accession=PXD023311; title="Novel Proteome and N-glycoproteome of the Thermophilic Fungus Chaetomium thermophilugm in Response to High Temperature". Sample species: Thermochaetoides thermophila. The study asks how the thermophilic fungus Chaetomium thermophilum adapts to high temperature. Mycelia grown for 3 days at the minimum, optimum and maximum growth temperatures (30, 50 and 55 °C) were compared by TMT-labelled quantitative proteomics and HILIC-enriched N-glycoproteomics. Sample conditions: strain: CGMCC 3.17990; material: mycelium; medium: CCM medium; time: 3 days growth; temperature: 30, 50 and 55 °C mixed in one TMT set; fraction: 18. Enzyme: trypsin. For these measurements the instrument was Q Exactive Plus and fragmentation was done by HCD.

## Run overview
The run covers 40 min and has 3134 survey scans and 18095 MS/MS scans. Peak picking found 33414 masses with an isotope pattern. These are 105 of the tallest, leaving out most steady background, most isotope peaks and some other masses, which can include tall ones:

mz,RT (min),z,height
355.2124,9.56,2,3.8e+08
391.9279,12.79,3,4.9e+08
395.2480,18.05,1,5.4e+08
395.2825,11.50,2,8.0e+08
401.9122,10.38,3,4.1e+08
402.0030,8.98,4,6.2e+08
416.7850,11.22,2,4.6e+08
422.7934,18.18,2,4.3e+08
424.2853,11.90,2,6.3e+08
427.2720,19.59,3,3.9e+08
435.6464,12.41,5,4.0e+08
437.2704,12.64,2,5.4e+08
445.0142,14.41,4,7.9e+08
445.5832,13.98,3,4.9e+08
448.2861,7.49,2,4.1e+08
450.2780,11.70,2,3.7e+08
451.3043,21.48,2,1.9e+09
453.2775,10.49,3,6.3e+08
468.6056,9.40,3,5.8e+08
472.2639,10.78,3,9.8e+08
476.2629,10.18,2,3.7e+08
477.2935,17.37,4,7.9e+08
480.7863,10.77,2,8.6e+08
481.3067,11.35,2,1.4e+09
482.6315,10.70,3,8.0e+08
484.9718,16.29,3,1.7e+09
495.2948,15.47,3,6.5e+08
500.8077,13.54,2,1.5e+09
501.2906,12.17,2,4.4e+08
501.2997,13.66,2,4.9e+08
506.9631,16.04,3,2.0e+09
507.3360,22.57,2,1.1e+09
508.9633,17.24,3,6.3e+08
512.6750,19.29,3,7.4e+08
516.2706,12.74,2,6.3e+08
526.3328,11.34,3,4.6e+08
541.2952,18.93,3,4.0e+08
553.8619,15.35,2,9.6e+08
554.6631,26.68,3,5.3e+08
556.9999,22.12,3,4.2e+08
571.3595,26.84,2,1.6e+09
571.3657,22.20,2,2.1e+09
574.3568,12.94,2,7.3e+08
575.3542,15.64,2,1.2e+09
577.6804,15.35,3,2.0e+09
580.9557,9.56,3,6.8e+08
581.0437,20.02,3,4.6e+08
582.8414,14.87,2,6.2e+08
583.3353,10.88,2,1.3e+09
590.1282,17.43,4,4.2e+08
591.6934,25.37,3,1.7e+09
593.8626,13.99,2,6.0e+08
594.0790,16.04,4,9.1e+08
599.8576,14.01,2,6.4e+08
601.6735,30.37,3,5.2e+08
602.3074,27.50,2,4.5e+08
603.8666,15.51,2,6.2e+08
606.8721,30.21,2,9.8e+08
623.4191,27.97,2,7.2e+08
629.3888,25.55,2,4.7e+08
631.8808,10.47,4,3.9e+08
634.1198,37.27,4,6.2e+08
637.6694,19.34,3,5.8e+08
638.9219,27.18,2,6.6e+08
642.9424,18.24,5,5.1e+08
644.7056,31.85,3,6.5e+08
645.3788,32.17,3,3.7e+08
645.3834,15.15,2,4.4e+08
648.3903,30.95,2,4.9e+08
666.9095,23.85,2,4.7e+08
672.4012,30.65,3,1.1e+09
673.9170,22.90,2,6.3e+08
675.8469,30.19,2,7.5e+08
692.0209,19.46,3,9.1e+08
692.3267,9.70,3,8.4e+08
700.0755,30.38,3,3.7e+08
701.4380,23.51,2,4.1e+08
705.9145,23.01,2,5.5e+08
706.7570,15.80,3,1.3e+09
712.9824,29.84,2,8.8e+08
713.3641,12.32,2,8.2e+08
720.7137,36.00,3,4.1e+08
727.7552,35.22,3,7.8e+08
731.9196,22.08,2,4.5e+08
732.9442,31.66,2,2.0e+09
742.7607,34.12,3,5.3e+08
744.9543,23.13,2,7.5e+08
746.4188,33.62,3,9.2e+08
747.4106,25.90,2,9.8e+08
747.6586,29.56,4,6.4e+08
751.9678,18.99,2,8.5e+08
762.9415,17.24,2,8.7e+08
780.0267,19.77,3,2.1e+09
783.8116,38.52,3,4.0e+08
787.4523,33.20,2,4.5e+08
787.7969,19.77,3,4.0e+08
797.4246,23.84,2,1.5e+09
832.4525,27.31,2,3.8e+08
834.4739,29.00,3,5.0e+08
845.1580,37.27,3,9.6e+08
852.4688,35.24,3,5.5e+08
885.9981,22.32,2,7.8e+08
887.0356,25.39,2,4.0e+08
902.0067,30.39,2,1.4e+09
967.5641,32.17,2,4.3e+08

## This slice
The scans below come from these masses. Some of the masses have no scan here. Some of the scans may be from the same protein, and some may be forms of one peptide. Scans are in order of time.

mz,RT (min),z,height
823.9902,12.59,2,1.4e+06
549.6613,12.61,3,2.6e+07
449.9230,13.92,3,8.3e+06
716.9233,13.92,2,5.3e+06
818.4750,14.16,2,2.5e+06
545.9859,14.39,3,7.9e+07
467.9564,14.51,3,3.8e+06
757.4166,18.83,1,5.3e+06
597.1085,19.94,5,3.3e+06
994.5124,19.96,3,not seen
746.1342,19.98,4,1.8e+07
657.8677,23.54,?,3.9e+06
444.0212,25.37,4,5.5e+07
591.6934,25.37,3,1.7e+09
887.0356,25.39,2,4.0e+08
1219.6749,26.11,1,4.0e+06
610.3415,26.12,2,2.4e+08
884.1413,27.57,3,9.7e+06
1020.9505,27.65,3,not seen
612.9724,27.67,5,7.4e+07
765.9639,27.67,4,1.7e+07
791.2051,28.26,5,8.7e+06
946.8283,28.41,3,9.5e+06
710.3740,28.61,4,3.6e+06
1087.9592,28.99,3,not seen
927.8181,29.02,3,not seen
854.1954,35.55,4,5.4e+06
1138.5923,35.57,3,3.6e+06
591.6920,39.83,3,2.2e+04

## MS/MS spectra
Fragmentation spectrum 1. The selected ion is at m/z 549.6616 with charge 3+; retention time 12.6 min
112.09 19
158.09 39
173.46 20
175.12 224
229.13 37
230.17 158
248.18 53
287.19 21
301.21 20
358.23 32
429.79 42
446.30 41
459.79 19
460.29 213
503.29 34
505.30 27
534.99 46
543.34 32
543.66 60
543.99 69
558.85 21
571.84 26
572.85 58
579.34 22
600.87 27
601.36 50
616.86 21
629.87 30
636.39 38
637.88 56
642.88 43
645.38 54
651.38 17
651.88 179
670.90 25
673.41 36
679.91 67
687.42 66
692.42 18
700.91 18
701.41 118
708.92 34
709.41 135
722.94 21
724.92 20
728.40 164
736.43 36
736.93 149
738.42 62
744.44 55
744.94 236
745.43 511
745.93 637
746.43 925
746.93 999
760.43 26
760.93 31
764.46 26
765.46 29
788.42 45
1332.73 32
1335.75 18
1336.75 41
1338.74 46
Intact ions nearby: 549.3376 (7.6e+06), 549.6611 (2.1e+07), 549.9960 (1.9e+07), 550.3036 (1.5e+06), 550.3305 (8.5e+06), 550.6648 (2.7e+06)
Peptide candidates:
  (tmt)-GAFGK(tmt)PQGTVAR - confident
Assigned peaks: 175.12 y1; 503.29 y5; 728.40 y7; 571.84 y9^2; 645.38 y10^2; 287.19 b1; 358.23 b2; 505.30 b3; 460.29 b5^2; 572.85 b7^2; 601.36 b8^2; 651.88 b9^2; 701.41 b10^2; 736.93 b11^2; 158.09 y1-17; 229.13 y2-17; 642.88 b9-18^2; 543.66 precursor-18^3; 543.99 precursor-17^3; 112.09 immonium R-17; 230.17 whole tag

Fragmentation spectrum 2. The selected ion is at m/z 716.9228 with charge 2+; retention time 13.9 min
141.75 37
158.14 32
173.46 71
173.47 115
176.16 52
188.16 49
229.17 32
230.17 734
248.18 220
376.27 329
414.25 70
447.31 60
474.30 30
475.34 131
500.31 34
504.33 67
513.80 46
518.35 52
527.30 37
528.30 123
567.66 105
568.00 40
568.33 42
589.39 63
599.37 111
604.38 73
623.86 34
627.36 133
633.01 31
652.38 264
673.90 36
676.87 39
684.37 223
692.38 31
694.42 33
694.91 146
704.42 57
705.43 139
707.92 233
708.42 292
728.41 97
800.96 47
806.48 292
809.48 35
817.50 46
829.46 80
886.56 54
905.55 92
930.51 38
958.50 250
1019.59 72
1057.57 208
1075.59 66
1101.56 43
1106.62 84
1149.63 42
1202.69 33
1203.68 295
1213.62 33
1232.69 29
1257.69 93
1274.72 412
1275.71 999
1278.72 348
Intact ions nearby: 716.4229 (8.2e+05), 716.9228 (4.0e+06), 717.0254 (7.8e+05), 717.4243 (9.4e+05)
Peptide candidates:
  (tmt)-PSNVTTEVK(tmt) - confident
Assigned peaks: 376.27 y1; 475.34 y2; 604.38 y3; 705.43 y4; 806.48 y5; 905.55 y6; 1019.59 y7; 1106.62 y8; 414.25 b2; 528.30 b3; 627.36 b4; 728.41 b5; 829.46 b6; 958.50 b7; 1057.57 b8; 500.31 a3; 599.37 a4; 930.51 a7; 707.92 precursor-18^2; 708.42 precursor-17^2; 230.17 whole tag

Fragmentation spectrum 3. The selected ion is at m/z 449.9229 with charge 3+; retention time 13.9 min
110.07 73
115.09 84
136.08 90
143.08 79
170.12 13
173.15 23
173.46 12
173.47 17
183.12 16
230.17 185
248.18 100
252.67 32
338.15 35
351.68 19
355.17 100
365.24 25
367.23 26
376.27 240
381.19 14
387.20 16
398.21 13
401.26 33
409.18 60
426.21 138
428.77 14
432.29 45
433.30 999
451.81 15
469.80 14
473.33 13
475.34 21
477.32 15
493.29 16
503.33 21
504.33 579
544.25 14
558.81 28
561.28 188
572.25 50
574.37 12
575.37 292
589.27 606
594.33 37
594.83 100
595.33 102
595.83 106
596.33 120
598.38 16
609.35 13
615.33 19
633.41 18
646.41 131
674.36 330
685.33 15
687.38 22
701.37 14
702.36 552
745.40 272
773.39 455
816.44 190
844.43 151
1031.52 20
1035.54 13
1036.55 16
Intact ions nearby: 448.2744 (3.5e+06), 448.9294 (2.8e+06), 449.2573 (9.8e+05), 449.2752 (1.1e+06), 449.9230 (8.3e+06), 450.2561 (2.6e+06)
Peptide candidates: no confident match

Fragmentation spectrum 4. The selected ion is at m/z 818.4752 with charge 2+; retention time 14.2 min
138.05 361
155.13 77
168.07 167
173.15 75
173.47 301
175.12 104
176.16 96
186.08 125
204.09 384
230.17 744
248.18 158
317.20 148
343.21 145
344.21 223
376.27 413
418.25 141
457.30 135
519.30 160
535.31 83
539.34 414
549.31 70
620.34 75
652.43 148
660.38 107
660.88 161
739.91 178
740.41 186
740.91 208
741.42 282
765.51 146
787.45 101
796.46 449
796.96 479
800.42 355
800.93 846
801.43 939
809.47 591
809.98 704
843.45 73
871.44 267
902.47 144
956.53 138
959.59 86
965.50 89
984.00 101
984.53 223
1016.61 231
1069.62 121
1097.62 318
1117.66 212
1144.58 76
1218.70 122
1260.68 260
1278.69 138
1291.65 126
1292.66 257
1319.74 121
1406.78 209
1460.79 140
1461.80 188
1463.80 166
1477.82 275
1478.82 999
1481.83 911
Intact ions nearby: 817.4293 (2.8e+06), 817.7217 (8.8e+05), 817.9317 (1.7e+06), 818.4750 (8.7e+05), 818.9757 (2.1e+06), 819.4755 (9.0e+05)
Peptide candidates:
  (tmt)-STTTGH(cam)LIYK(tmt) - fairly confident
Assigned peaks: 376.27 y1; 539.34 y2; 652.43 y3; 765.51 y4; 959.59 y5; 1016.61 y6; 1117.66 y7; 1218.70 y8; 1319.74 y9; 660.38 y9^2; 317.20 b1; 418.25 b2; 519.30 b3; 620.34 b4; 871.44 b6; 984.53 b7; 1097.62 b8; 549.31 b8^2; 1260.68 b9; 843.45 a6; 956.53 a7; 1069.62 a8; 809.47 precursor-18^2; 230.17 whole tag; 660.88 y9^2 iso1; 809.98 precursor-18^2 iso1

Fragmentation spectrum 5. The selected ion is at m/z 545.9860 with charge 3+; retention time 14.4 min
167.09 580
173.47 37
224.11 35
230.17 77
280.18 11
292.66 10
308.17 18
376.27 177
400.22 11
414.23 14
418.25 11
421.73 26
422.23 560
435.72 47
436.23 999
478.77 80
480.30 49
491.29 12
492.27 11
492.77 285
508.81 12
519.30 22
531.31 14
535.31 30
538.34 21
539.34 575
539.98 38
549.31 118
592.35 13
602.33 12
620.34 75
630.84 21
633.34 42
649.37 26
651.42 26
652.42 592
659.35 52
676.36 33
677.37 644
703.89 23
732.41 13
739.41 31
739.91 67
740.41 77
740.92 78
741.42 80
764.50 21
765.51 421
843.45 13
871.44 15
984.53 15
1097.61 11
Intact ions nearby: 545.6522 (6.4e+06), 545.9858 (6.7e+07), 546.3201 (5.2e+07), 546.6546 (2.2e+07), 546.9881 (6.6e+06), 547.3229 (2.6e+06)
Same neutral mass as scan 4, in a different charge state and at about the same time. Shared peaks include that scan's b6, b7, b8, b8^2, y1, y2, y3 and y4.
Peptide candidates:
  (tmt)-STTTGH(cam)LIYK(tmt) - fairly confident
Assigned peaks: 376.27 y1; 539.34 y2; 652.42 y3; 765.51 y4; 480.30 y5^2; 508.81 y6^2; 418.25 b2; 519.30 b3; 620.34 b4; 677.37 b5; 871.44 b6; 436.23 b6^2; 984.53 b7; 492.77 b7^2; 1097.61 b8; 549.31 b8^2; 630.84 b9^2; 602.33 b4-18; 659.35 b5-18; 592.35 a4; 649.37 a5; 843.45 a6; 539.98 precursor-18^3; 280.18 int H(cam)L-28; 308.17 int H(cam)L; 230.17 whole tag

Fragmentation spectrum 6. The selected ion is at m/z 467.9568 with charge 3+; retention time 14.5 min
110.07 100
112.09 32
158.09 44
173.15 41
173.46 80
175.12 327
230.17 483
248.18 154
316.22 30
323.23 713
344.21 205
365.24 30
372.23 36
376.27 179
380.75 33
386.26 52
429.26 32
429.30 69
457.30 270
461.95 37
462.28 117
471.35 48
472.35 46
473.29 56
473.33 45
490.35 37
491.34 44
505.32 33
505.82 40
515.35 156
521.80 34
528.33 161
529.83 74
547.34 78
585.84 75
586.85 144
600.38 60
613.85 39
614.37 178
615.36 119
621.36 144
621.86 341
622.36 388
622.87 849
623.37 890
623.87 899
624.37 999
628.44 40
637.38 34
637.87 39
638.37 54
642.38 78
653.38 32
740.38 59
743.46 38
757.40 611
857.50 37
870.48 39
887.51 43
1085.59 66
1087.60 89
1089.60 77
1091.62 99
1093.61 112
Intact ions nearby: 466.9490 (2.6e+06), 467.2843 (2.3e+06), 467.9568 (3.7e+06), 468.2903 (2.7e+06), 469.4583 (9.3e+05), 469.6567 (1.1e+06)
Peptide candidates:
  (tmt)-NLANDLK(tmt)R - confident
Assigned peaks: 175.12 y1; 323.23 y3^2; 380.75 y4^2; 473.29 y6^2; 529.83 y7^2; 344.21 b1; 457.30 b2; 528.33 b3; 642.38 b4; 757.40 b5; 870.48 b6; 614.37 b7^2; 158.09 y1-17; 515.35 y2-17; 628.44 y3-17; 743.46 y4-17; 372.23 y4-17^2; 857.50 y5-17; 429.26 y5-17^2; 740.38 b5-17; 316.22 a1; 429.30 a2; 461.95 precursor-18^3; 462.28 precursor-17^3; 471.35 int LK(tmt); 112.09 immonium R-17; 230.17 whole tag

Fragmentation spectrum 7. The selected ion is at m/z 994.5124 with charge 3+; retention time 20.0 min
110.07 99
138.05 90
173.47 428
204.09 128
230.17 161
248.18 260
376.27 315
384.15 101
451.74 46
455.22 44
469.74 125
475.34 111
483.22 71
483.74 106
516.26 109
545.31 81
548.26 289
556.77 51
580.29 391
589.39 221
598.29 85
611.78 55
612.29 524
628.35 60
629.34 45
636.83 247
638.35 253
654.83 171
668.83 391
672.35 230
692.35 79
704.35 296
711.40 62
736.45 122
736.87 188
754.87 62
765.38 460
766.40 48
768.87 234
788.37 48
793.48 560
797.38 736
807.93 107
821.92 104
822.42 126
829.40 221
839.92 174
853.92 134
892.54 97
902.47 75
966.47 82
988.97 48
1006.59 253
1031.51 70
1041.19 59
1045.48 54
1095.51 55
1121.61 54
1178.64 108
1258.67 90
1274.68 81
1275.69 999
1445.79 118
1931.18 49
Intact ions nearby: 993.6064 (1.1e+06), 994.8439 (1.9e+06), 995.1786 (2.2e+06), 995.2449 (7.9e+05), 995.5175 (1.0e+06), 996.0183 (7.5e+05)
Peptide candidates:
  (tmt)-SVEM(ox)HHEQLAEGLPGDNVGFNVK(tmt) - confident
Assigned peaks: 376.27 y1; 475.34 y2; 589.39 y3; 736.45 y4; 793.48 y5; 892.54 y6; 1006.59 y7; 1121.61 y8; 1178.64 y9; 1275.69 y10; 638.35 y10^2; 1445.79 y12; 545.31 b3; 692.35 b4; 829.40 b5; 966.47 b6; 483.74 b6^2; 1095.51 b7; 548.26 b7^2; 612.29 b8^2; 668.83 b9^2; 704.35 b10^2; 768.87 b11^2; 797.38 b12^2; 853.92 b13^2; 1045.48 b17^2; 1258.67 y10-17; 629.34 y10-18^2; 628.35 b4-64; 902.47 b6-64; 1031.51 b7-64; 788.37 b12-18^2; 384.15 int PGDN; 483.22 int PGDNV; 110.07 immonium H; 230.17 whole tag

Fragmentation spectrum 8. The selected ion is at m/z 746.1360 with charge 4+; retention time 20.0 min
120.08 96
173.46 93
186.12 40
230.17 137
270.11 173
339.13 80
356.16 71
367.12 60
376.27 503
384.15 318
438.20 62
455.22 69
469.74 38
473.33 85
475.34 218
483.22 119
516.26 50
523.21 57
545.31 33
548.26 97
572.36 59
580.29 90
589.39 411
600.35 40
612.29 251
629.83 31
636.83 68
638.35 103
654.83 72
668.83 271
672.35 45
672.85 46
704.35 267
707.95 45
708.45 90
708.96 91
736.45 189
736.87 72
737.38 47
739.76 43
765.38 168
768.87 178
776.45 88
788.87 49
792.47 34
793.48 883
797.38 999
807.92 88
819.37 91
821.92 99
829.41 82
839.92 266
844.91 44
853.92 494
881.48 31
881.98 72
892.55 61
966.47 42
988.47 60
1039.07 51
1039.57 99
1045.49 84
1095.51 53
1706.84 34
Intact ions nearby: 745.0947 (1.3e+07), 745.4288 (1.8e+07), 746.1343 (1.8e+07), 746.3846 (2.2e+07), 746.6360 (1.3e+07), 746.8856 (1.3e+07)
Same neutral mass as scan 7, at another charge and at about the same time. Shared peaks include scan 7's b17^2, y1, y2, y3, y4, y5, y6 and y10^2.
Peptide candidates:
  (tmt)-SVEM(ox)HHEQLAEGLPGDNVGFNVK(tmt) - confident
Assigned peaks: 376.27 y1; 475.34 y2; 589.39 y3; 736.45 y4; 793.48 y5; 892.55 y6; 638.35 y10^2; 545.31 b3; 829.41 b5; 966.47 b6; 1095.51 b7; 548.26 b7^2; 612.29 b8^2; 668.83 b9^2; 704.35 b10^2; 768.87 b11^2; 797.38 b12^2; 1706.84 b13; 853.92 b13^2; 988.47 b16^2; 1045.49 b17^2; 572.36 y3-17; 776.45 y5-17; 629.83 y10-17^2; 788.87 b12-17^2; 844.91 b13-18^2; 270.11 int PGD; 384.15 int PGDN; 483.22 int PGDNV; 120.08 immonium F; 230.17 whole tag

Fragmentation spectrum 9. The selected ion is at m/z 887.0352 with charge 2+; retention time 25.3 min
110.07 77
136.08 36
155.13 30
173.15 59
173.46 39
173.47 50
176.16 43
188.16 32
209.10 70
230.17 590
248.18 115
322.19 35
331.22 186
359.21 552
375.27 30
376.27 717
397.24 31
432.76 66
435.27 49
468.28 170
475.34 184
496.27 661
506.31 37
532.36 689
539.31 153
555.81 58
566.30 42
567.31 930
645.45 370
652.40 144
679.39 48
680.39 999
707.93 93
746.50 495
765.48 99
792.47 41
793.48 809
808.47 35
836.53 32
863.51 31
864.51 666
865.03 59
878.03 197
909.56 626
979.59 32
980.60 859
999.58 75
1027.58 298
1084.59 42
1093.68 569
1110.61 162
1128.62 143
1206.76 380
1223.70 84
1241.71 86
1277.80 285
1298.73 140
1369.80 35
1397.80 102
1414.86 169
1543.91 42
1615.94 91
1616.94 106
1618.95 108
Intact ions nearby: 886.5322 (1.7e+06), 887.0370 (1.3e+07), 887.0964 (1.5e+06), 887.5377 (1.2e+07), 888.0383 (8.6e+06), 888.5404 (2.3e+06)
Peptide candidates:
  (tmt)-EHALLAYTLGVK(tmt) - confident
Assigned peaks: 376.27 y1; 475.34 y2; 532.36 y3; 645.45 y4; 746.50 y5; 909.56 y6; 980.60 y7; 1093.68 y8; 1206.76 y9; 1277.80 y10; 1414.86 y11; 707.93 y11^2; 359.21 b1; 496.27 b2; 567.31 b3; 680.39 b4; 793.48 b5; 864.51 b6; 432.76 b6^2; 1027.58 b7; 1128.62 b8; 1241.71 b9; 1298.73 b10; 1397.80 b11; 1110.61 b8-18; 555.81 b8-18^2; 1223.70 b9-18; 331.22 a1; 468.28 a2; 539.31 a3; 652.40 a4; 765.48 a5; 999.58 a7; 1369.80 a11; 878.03 precursor-18^2; 209.10 int HA; 322.19 int HAL; 435.27 int HALL; 110.07 immonium H; 136.08 immonium Y; 230.17 whole tag

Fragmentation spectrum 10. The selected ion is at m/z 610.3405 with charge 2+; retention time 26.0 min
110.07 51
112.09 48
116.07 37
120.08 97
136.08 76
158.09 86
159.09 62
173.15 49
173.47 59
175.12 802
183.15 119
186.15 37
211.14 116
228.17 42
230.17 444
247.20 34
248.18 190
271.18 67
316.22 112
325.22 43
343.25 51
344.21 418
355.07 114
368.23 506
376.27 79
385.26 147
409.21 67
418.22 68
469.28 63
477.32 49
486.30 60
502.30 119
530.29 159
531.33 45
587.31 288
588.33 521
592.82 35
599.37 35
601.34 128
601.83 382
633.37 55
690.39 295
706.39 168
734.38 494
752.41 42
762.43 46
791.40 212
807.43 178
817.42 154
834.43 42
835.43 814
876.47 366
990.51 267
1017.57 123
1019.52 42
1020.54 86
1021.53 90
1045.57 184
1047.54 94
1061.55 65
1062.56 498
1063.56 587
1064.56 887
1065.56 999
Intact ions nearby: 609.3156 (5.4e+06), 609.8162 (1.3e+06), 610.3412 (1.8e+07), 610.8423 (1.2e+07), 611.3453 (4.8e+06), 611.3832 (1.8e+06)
Peptide candidates:
  (tmt)-NWGFTPLR - confident
Assigned peaks: 175.12 y1; 385.26 y3; 486.30 y4; 633.37 y5; 690.39 y6; 876.47 y7; 344.21 b1; 530.29 b2; 587.31 b3; 734.38 b4; 835.43 b5; 1045.57 b7; 158.09 y1-17; 271.18 y2-17; 368.23 y3-17; 469.28 y4-17; 817.42 b5-18; 316.22 a1; 502.30 a2; 706.39 a4; 807.43 a5; 1017.57 a7; 601.34 precursor-18^2; 601.83 precursor-17^2; 183.15 int PL-28; 211.14 int PL; 112.09 immonium R-17; 120.08 immonium F; 159.09 immonium W; 230.17 whole tag

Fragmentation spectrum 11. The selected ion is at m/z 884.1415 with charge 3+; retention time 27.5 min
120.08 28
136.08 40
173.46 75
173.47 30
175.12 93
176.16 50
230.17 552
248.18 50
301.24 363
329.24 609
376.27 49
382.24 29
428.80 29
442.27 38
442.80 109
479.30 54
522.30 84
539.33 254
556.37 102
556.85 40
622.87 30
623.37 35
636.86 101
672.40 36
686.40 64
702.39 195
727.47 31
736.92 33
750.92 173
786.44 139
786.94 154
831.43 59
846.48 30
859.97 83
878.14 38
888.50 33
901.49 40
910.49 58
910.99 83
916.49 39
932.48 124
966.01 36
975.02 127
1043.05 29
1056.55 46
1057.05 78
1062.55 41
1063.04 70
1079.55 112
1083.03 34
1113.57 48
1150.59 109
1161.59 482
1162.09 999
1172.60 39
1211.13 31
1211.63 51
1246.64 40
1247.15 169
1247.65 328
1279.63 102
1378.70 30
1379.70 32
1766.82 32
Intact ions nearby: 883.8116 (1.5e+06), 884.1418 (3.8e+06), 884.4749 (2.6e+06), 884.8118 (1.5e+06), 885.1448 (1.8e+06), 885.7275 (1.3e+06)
Peptide candidates:
  (tmt)-VPTK(tmt)PMC(cam)VEAFTEYPPLGR - confident
Assigned peaks: 175.12 y1; 442.27 y4; 539.33 y5; 702.39 y6; 831.43 y7; 932.48 y8; 1079.55 y9; 1150.59 y10; 1279.63 y11; 1378.70 y12; 1766.82 y15; 1062.55 y16^2; 1161.59 y18^2; 329.24 b1; 442.80 b4^2; 556.85 b6^2; 636.86 b7^2; 686.40 b8^2; 750.92 b9^2; 786.44 b10^2; 859.97 b11^2; 910.49 b12^2; 975.02 b13^2; 1056.55 b14^2; 522.30 y5-17; 901.49 b12-18^2; 966.01 b13-18^2; 301.24 a1; 878.14 precursor-18^3; 556.37 int PTK(tmt); 120.08 immonium F; 136.08 immonium Y; 230.17 whole tag; 786.94 b10^2 iso1; 910.99 b12^2 iso1; 1057.05 b14^2 iso1; 1063.04 y16^2 iso1; 1162.09 y18^2 iso1; 1379.70 y12 iso1

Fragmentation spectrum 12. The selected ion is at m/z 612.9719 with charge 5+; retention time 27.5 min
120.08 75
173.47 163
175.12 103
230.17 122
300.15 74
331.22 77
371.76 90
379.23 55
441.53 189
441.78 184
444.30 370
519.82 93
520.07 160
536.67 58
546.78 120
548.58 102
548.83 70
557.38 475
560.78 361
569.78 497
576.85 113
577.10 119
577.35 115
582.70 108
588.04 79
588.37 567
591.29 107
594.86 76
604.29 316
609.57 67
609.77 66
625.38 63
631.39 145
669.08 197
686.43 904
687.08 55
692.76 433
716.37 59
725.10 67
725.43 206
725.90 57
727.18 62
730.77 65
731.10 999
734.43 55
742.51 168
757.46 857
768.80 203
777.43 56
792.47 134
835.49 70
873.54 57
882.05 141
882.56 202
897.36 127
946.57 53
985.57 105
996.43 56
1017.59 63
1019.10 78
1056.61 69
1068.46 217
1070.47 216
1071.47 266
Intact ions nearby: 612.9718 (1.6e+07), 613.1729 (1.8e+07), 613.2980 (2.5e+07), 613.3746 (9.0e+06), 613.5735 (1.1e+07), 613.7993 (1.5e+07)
Peptide candidates:
  (tmt)-TLLEAIDAIEPPK(tmt)RPTDK(tmt)PLR - confident
Assigned peaks: 175.12 y1; 742.51 y4; 371.76 y4^2; 882.05 y11^2; 588.37 y11^3; 946.57 y12^2; 631.39 y12^3; 669.08 y13^3; 692.76 y14^3; 731.10 y15^3; 768.80 y16^3; 792.47 y17^3; 835.49 y18^3; 331.22 b1; 444.30 b2; 557.38 b3; 686.43 b4; 757.46 b5; 985.57 b7; 1056.61 b8; 873.54 y11-17^2; 609.57 precursor-17^5; 300.15 int AID; 230.17 whole tag; 609.77 precursor-17^5 iso1; 882.56 y11^2 iso1

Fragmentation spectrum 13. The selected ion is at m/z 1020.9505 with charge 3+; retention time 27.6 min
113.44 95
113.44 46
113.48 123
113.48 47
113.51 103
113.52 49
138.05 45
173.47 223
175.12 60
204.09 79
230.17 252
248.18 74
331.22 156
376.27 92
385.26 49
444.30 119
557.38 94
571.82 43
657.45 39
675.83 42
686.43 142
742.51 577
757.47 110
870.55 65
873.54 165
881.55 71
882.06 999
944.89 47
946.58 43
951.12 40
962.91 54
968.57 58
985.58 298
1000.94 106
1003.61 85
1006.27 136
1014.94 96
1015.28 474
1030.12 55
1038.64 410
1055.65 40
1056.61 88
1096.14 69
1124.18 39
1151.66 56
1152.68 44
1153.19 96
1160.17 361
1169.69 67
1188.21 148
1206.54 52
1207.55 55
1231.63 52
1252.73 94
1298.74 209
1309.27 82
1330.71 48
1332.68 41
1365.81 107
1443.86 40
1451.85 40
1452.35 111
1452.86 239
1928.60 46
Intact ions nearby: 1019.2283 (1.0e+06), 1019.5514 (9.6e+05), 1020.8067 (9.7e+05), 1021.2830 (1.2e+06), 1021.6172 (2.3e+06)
Same neutral mass as scan 12, in a different charge state and at about the same time. Recurring here: that scan's b4, b5, b7, b8, y1, y4, y11^2 and y12^2.
Peptide candidates:
  (tmt)-TLLEAIDAIEPPK(tmt)RPTDK(tmt)PLR - confident
Assigned peaks: 175.12 y1; 385.26 y3; 742.51 y4; 1055.65 y7; 882.06 y11^2; 946.58 y12^2; 1038.64 y14^2; 1096.14 y15^2; 1152.68 y16^2; 1188.21 y17^2; 1252.73 y18^2; 1309.27 y19^2; 1365.81 y20^2; 331.22 b1; 444.30 b2; 557.38 b3; 686.43 b4; 757.47 b5; 870.55 b6; 985.58 b7; 1056.61 b8; 1169.69 b9; 1298.74 b10; 1003.61 b14^2; 1160.17 b17^2; 1443.86 b20^2; 873.54 y11-17^2; 1030.12 y14-17^2; 1151.66 b17-17^2; 1014.94 precursor-18^3; 1015.28 precursor-17^3; 230.17 whole tag; 1153.19 y16^2 iso1

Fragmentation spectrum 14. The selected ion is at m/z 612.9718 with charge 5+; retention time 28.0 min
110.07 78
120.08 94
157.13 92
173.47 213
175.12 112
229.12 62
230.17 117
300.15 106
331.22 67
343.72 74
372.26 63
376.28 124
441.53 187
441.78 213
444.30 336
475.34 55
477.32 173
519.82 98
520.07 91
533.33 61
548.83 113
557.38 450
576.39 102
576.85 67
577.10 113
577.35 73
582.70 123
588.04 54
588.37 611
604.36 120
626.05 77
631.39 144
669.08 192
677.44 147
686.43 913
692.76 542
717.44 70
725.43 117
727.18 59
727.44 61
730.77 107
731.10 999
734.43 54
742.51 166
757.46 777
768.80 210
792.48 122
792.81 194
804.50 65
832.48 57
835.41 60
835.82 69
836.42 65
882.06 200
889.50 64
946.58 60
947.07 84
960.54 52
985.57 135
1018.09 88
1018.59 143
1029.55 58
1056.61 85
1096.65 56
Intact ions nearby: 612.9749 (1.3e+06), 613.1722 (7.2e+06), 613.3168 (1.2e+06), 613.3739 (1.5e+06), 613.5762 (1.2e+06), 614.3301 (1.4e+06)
Same precursor as scan 12. Shared peaks include scan 12's y11^3, y12^2, y12^3, y13^3, y14^3, y15^3, y16^3 and y17^3.
Peptide candidates:
  (tmt)-TLLEAIDAIEPPK(tmt)RPTDK(tmt)PLR - confident
Assigned peaks: 175.12 y1; 742.51 y4; 882.06 y11^2; 588.37 y11^3; 946.58 y12^2; 631.39 y12^3; 669.08 y13^3; 692.76 y14^3; 731.10 y15^3; 768.80 y16^3; 792.48 y17^3; 331.22 b1; 444.30 b2; 557.38 b3; 686.43 b4; 757.46 b5; 985.57 b7; 1056.61 b8; 229.12 int ID; 300.15 int AID; 230.17 whole tag; 792.81 y17^3 iso1; 947.07 y12^2 iso1

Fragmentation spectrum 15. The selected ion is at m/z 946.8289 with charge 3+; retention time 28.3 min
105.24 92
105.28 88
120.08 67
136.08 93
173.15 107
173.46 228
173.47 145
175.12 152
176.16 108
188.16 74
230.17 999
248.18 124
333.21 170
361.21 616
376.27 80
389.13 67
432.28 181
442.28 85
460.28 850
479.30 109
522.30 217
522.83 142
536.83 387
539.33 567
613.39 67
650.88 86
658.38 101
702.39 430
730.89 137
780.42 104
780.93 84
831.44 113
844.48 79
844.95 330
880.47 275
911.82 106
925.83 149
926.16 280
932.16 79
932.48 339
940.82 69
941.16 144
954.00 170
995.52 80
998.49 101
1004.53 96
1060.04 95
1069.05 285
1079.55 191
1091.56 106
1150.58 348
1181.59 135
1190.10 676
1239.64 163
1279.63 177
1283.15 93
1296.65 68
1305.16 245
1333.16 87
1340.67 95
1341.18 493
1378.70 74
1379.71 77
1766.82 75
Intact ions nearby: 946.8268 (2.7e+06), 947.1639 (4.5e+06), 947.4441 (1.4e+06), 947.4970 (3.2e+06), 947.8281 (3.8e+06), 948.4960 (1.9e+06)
Peptide candidates:
  (tmt)-MVPTK(tmt)PM(cam)C(cam)VEAFTEYPPLGR - tentative
Assigned peaks: 175.12 y1; 442.28 y4; 539.33 y5; 702.39 y6; 831.44 y7; 932.48 y8; 1079.55 y9; 1150.58 y10; 1279.63 y11; 1378.70 y12; 1190.10 y18^2; 1239.64 y19^2; 361.21 b1; 460.28 b2; 658.38 b4; 650.88 b7^2; 730.89 b8^2; 844.95 b10^2; 880.47 b11^2; 954.00 b12^2; 1004.53 b13^2; 1069.05 b14^2; 522.30 y5-17; 1181.59 y18-17^2; 995.52 b13-18^2; 1060.04 b14-18^2; 333.21 a1; 432.28 a2; 940.82 precursor-18^3; 941.16 precursor-17^3; 120.08 immonium F; 136.08 immonium Y; 230.17 whole tag; 1379.71 y12 iso1

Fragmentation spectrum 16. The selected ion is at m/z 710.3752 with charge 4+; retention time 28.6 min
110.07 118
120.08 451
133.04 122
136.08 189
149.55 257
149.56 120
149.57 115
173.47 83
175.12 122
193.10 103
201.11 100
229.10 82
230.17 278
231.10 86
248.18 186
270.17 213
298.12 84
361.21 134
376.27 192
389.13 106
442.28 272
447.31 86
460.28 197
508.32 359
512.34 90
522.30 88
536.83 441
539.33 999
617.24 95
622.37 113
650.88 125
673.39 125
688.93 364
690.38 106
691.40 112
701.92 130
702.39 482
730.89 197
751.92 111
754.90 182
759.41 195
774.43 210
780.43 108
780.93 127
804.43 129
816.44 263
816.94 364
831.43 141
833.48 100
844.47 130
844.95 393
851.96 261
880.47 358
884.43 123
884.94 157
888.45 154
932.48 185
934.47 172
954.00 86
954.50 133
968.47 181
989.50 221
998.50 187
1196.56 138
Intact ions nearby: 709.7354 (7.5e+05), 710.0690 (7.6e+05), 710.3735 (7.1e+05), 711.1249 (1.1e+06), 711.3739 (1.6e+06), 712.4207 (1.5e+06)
Peptide candidates:
  (tmt)-MVPTK(tmt)PM(cam)C(cam)VEAFTEYPPLGR - tentative
  (tmt)-MVPTK(tmt)PMC(cam)VE(cam)AFTEYPPLGR - doubtful
  (tmt)-MVPTK(tmt)PMC(cam)VEAFTE(cam)YPPLGR - doubtful
The doubt is over which residue is modified.
Assigned peaks under the best match: 175.12 y1; 442.28 y4; 539.33 y5; 270.17 y5^2; 702.39 y6; 831.43 y7; 932.48 y8; 361.21 b1; 460.28 b2; 508.32 b5^2; 650.88 b7^2; 730.89 b8^2; 780.43 b9^2; 844.95 b10^2; 880.47 b11^2; 954.00 b12^2; 522.30 y5-17; 231.10 int TE; 120.08 immonium F; 133.04 immonium C(cam); 136.08 immonium Y; 230.17 whole tag; 780.93 b9^2 iso1; 954.50 b12^2 iso1

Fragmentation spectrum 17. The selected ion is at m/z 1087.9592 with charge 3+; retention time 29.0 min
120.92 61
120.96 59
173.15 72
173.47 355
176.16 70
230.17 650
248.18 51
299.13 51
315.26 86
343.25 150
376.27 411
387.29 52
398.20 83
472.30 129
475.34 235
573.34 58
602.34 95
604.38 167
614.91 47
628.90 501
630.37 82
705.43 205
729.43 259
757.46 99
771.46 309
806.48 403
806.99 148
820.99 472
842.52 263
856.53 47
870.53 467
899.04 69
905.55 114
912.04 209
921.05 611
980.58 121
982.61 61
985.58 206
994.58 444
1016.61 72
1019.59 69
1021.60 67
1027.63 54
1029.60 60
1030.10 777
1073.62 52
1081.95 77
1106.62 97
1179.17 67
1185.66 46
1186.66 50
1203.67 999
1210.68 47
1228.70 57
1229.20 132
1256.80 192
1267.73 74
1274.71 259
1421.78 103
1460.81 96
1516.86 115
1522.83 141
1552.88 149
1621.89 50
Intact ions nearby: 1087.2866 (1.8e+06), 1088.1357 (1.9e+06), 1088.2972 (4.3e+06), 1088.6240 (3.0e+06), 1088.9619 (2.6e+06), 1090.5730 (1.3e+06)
Against scan 2, the neutral mass is about 1829.02 Da heavier. Recurring here: scan 2's y1, y2, y3, y4, y5, y6, y7 and y8.
Peptide candidates:
  (tmt)-IETGVLK(tmt)PGM(cam)VVTFAPSNVTTEVK(tmt) - tentative
  (tmt)-IETGVLK(tmt)GPM(cam)VVTFAPSNVTTEVK(tmt) - doubtful
The peaks leave doubt about the order of one residue pair.
Assigned peaks under the best match: 376.27 y1; 475.34 y2; 604.38 y3; 705.43 y4; 806.48 y5; 905.55 y6; 1019.59 y7; 1106.62 y8; 1203.67 y9; 602.34 y9^2; 1274.71 y10; 1421.78 y11; 1522.83 y12; 1621.89 y13; 1210.68 y18^2; 343.25 b1; 472.30 b2; 573.34 b3; 630.37 b4; 729.43 b5; 842.52 b6; 771.46 b10^2; 820.99 b11^2; 870.53 b12^2; 921.05 b13^2; 994.58 b14^2; 1030.10 b15^2; 1179.17 b18^2; 1228.70 b19^2; 1185.66 y9-18; 912.04 b13-18^2; 985.58 b14-18^2; 1021.60 b15-17^2; 315.26 a1; 1081.95 precursor-18^3; 299.13 int PSN; 398.20 int PSNV; 230.17 whole tag; 1186.66 y9-18 iso1; 1229.20 b19^2 iso1

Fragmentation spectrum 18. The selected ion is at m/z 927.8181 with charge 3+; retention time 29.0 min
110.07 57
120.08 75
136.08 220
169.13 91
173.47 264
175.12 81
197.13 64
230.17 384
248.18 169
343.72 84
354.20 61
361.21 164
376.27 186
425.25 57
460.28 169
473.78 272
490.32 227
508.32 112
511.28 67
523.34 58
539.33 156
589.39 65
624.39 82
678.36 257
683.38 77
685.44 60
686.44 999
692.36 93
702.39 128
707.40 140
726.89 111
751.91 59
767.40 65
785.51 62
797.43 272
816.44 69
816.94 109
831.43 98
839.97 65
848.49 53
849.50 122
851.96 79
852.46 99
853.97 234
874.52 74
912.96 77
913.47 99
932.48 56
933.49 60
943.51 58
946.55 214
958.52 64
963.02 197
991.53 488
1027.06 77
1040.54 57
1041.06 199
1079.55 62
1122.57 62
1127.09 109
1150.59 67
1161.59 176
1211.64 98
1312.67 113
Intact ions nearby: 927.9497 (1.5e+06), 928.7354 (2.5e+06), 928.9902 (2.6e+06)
Relative to scan 11, this peptide measures about 131.03 Da heavier. Recurring here: scan 11's y1, y5, y6, y7, y8, y9, y10 and y18^2. Moved by the same mass, divided by the ion's charge: scan 11's b1 to 460.28 (b2 here), b4^2 to 508.32 (b5^2 here), b8^2 to 751.91 (b9^2 here), b9^2 to 816.44 (b10^2 here), b10^2 to 851.96 (b11^2 here).
Peptide candidates:
  (tmt)-MVPTK(tmt)PMC(cam)VEAFTEYPPLGR - confident
Assigned peaks: 175.12 y1; 539.33 y5; 702.39 y6; 831.43 y7; 932.48 y8; 1079.55 y9; 1150.59 y10; 1161.59 y18^2; 361.21 b1; 460.28 b2; 508.32 b5^2; 751.91 b9^2; 816.44 b10^2; 851.96 b11^2; 1040.54 b14^2; 425.25 y4-17; 120.08 immonium F; 136.08 immonium Y; 230.17 whole tag; 816.94 b10^2 iso1; 852.46 b11^2 iso1; 933.49 y8 iso1

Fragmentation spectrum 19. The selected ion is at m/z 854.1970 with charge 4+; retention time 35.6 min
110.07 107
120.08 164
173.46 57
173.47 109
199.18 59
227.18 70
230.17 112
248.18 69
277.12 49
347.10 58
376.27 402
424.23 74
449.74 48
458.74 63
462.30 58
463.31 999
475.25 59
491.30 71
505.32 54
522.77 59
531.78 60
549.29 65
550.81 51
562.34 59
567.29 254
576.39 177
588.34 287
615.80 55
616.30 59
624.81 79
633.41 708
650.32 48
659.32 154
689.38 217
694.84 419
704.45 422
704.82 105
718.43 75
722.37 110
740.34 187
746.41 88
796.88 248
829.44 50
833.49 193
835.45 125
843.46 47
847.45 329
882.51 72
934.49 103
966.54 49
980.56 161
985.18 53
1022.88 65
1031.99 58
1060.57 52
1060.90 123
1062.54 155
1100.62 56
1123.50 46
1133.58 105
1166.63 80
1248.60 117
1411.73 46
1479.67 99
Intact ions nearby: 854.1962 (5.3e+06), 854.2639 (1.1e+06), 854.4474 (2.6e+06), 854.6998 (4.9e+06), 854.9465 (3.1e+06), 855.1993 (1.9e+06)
Peptide candidates:
  (tmt)-NMITGTSQADC(cam)AILIIASGTGEFEAGISK(tmt) - confident
Assigned peaks: 376.27 y1; 463.31 y2; 576.39 y3; 633.41 y4; 704.45 y5; 833.49 y6; 980.56 y7; 1166.63 y9; 1411.73 y12; 475.25 b2; 588.34 b3; 689.38 b4; 746.41 b5; 847.45 b6; 934.49 b7; 1062.54 b8; 1133.58 b9; 1248.60 b10; 1479.67 b12; 829.44 b6-18; 199.18 int IL-28; 227.18 int IL; 277.12 int EF; 347.10 int ADC(cam); 120.08 immonium F; 230.17 whole tag

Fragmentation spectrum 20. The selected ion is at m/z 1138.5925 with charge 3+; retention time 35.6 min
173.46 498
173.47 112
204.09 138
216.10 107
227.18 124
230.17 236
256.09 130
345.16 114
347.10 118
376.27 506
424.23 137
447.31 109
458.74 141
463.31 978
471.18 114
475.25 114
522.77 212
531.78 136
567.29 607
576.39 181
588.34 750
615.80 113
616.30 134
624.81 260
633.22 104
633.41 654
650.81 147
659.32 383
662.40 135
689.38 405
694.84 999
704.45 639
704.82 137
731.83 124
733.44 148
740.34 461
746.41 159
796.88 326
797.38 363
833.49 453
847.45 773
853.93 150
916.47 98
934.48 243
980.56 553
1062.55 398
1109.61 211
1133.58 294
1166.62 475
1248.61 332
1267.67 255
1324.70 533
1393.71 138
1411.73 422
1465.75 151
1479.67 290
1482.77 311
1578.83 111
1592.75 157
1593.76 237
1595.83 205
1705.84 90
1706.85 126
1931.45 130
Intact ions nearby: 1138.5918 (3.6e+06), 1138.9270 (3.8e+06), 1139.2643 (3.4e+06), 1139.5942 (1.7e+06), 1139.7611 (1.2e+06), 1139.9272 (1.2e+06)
The same neutral mass as scan 19, in a different charge state and at about the same time. Recurring here: scan 19's y2, y3, y4, y5, y6, y7, y9 and y12.
Peptide candidates:
  (tmt)-NMITGTSQADC(cam)AILIIASGTGEFEAGISK(tmt) - confident
Assigned peaks: 376.27 y1; 463.31 y2; 576.39 y3; 633.41 y4; 704.45 y5; 833.49 y6; 980.56 y7; 1109.61 y8; 1166.62 y9; 1267.67 y10; 1324.70 y11; 1411.73 y12; 1482.77 y13; 1595.83 y14; 475.25 b2; 588.34 b3; 689.38 b4; 746.41 b5; 847.45 b6; 934.48 b7; 1062.55 b8; 1133.58 b9; 1248.61 b10; 1479.67 b12; 1592.75 b13; 1705.84 b14; 1393.71 y12-18; 1578.83 y14-17; 916.47 b7-18; 216.10 int SQ; 227.18 int IL; 345.16 int C(cam)AI; 347.10 int ADC(cam); 230.17 whole tag; 1593.76 b13 iso1; 1706.85 b14 iso1

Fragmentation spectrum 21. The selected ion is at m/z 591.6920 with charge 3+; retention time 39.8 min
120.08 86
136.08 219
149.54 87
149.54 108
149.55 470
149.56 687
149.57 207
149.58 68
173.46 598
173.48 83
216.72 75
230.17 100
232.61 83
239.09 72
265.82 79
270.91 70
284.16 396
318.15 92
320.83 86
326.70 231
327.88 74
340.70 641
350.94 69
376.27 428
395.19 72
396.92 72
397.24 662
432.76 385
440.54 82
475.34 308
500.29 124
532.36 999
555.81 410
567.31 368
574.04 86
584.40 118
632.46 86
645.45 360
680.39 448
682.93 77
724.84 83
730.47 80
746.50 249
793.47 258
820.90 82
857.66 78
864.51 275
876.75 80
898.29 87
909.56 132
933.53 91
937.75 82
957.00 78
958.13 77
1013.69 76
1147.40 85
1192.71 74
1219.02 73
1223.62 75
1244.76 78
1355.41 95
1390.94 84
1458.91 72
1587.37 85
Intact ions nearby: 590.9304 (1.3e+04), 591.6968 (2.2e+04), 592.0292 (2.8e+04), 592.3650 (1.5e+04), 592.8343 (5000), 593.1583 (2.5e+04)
The same neutral mass as scan 9, at another charge, but 15 min later. Shared peaks include that scan's b6, b6^2, y1, y2, y3, y4, y5 and y6.
Peptide candidates:
  (tmt)-EHALLAYTLGVK(tmt) - confident
Assigned peaks: 376.27 y1; 475.34 y2; 532.36 y3; 645.45 y4; 746.50 y5; 909.56 y6; 567.31 b3; 284.16 b3^2; 680.39 b4; 340.70 b4^2; 793.47 b5; 397.24 b5^2; 864.51 b6; 432.76 b6^2; 555.81 b8-18^2; 136.08 immonium Y; 230.17 whole tag

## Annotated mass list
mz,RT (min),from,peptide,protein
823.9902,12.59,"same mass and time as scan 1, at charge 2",(tmt)-GAFGK(tmt)PQGTVAR,60S ribosomal protein L10-like protein (G0SEI1)
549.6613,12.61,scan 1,(tmt)-GAFGK(tmt)PQGTVAR,60S ribosomal protein L10-like protein (G0SEI1)
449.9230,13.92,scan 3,unlabelled,-
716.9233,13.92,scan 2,(tmt)-PSNVTTEVK(tmt),Elongation factor 1-alpha (G0S136)
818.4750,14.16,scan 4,(tmt)-STTTGH(cam)LIYK(tmt),Elongation factor 1-alpha (G0S136)
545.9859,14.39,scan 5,(tmt)-STTTGH(cam)LIYK(tmt),Elongation factor 1-alpha (G0S136)
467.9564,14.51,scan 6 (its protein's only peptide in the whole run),(tmt)-NLANDLK(tmt)R,Altered inheritance of mitochondria protein 32 (G0SGU7) (rests on one peptide)
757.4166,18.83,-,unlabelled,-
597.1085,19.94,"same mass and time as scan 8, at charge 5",(tmt)-SVEM(ox)HHEQLAEGLPGDNVGFNVK(tmt),Elongation factor 1-alpha (G0S136)
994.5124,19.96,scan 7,(tmt)-SVEM(ox)HHEQLAEGLPGDNVGFNVK(tmt),Elongation factor 1-alpha (G0S136)
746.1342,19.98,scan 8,(tmt)-SVEM(ox)HHEQLAEGLPGDNVGFNVK(tmt),Elongation factor 1-alpha (G0S136)
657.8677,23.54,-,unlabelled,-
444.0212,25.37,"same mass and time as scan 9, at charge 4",(tmt)-EHALLAYTLGVK(tmt),Elongation factor 1-alpha (G0S136)
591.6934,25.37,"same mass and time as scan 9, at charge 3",(tmt)-EHALLAYTLGVK(tmt),Elongation factor 1-alpha (G0S136)
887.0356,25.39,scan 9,(tmt)-EHALLAYTLGVK(tmt),Elongation factor 1-alpha (G0S136)
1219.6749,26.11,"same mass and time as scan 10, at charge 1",(tmt)-NWGFTPLR,60S ribosomal protein L10-like protein (G0SEI1)
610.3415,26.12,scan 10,(tmt)-NWGFTPLR,60S ribosomal protein L10-like protein (G0SEI1)
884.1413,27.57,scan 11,(tmt)-VPTK(tmt)PMC(cam)VEAFTEYPPLGR,Elongation factor 1-alpha (G0S136)
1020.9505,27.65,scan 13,(tmt)-TLLEAIDAIEPPK(tmt)RPTDK(tmt)PLR,Elongation factor 1-alpha (G0S136)
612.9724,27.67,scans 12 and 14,(tmt)-TLLEAIDAIEPPK(tmt)RPTDK(tmt)PLR,Elongation factor 1-alpha (G0S136)
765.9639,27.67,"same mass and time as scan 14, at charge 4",(tmt)-TLLEAIDAIEPPK(tmt)RPTDK(tmt)PLR,Elongation factor 1-alpha (G0S136)
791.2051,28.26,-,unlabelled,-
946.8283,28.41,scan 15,(tmt)-MVPTK(tmt)PM(cam)C(cam)VEAFTEYPPLGR (only a guess),"Elongation factor 1-alpha (G0S136), if the peptide is right"
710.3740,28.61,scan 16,(tmt)-MVPTK(tmt)PM(cam)C(cam)VEAFTEYPPLGR (only a guess),"Elongation factor 1-alpha (G0S136), if the peptide is right"
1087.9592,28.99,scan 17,(tmt)-IETGVLK(tmt)PGM(cam)VVTFAPSNVTTEVK(tmt) (uncertain),"Elongation factor 1-alpha (G0S136), if the peptide is right"
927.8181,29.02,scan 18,(tmt)-MVPTK(tmt)PMC(cam)VEAFTEYPPLGR,Elongation factor 1-alpha (G0S136)
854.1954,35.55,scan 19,(tmt)-NMITGTSQADC(cam)AILIIASGTGEFEAGISK(tmt),Elongation factor 1-alpha (G0S136)
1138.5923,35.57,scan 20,(tmt)-NMITGTSQADC(cam)AILIIASGTGEFEAGISK(tmt),Elongation factor 1-alpha (G0S136)
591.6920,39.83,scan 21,(tmt)-EHALLAYTLGVK(tmt),Elongation factor 1-alpha (G0S136)

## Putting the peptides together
- Scans 1 and 10: 2 peptides of 60S ribosomal protein L10-like protein (CTHT_0063830, G0SEI1, Chaetomium thermophilum). These scans cover residues 117-128 and 170-177 of its 219 residues.
- Scans 2, 4, 5, 7, 8, 9, 11, 12, 13, 14, 18, 19, 20 and 21: 8 peptides of Elongation factor 1-alpha (CTHT_0012210, G0S136, Chaetomium thermophilum). These scans cover residues 22-31, 102-130, 136-147, 226-246, 281-312 and 403-422 of its 460 residues. Scans 15, 16 and 17 may belong here too.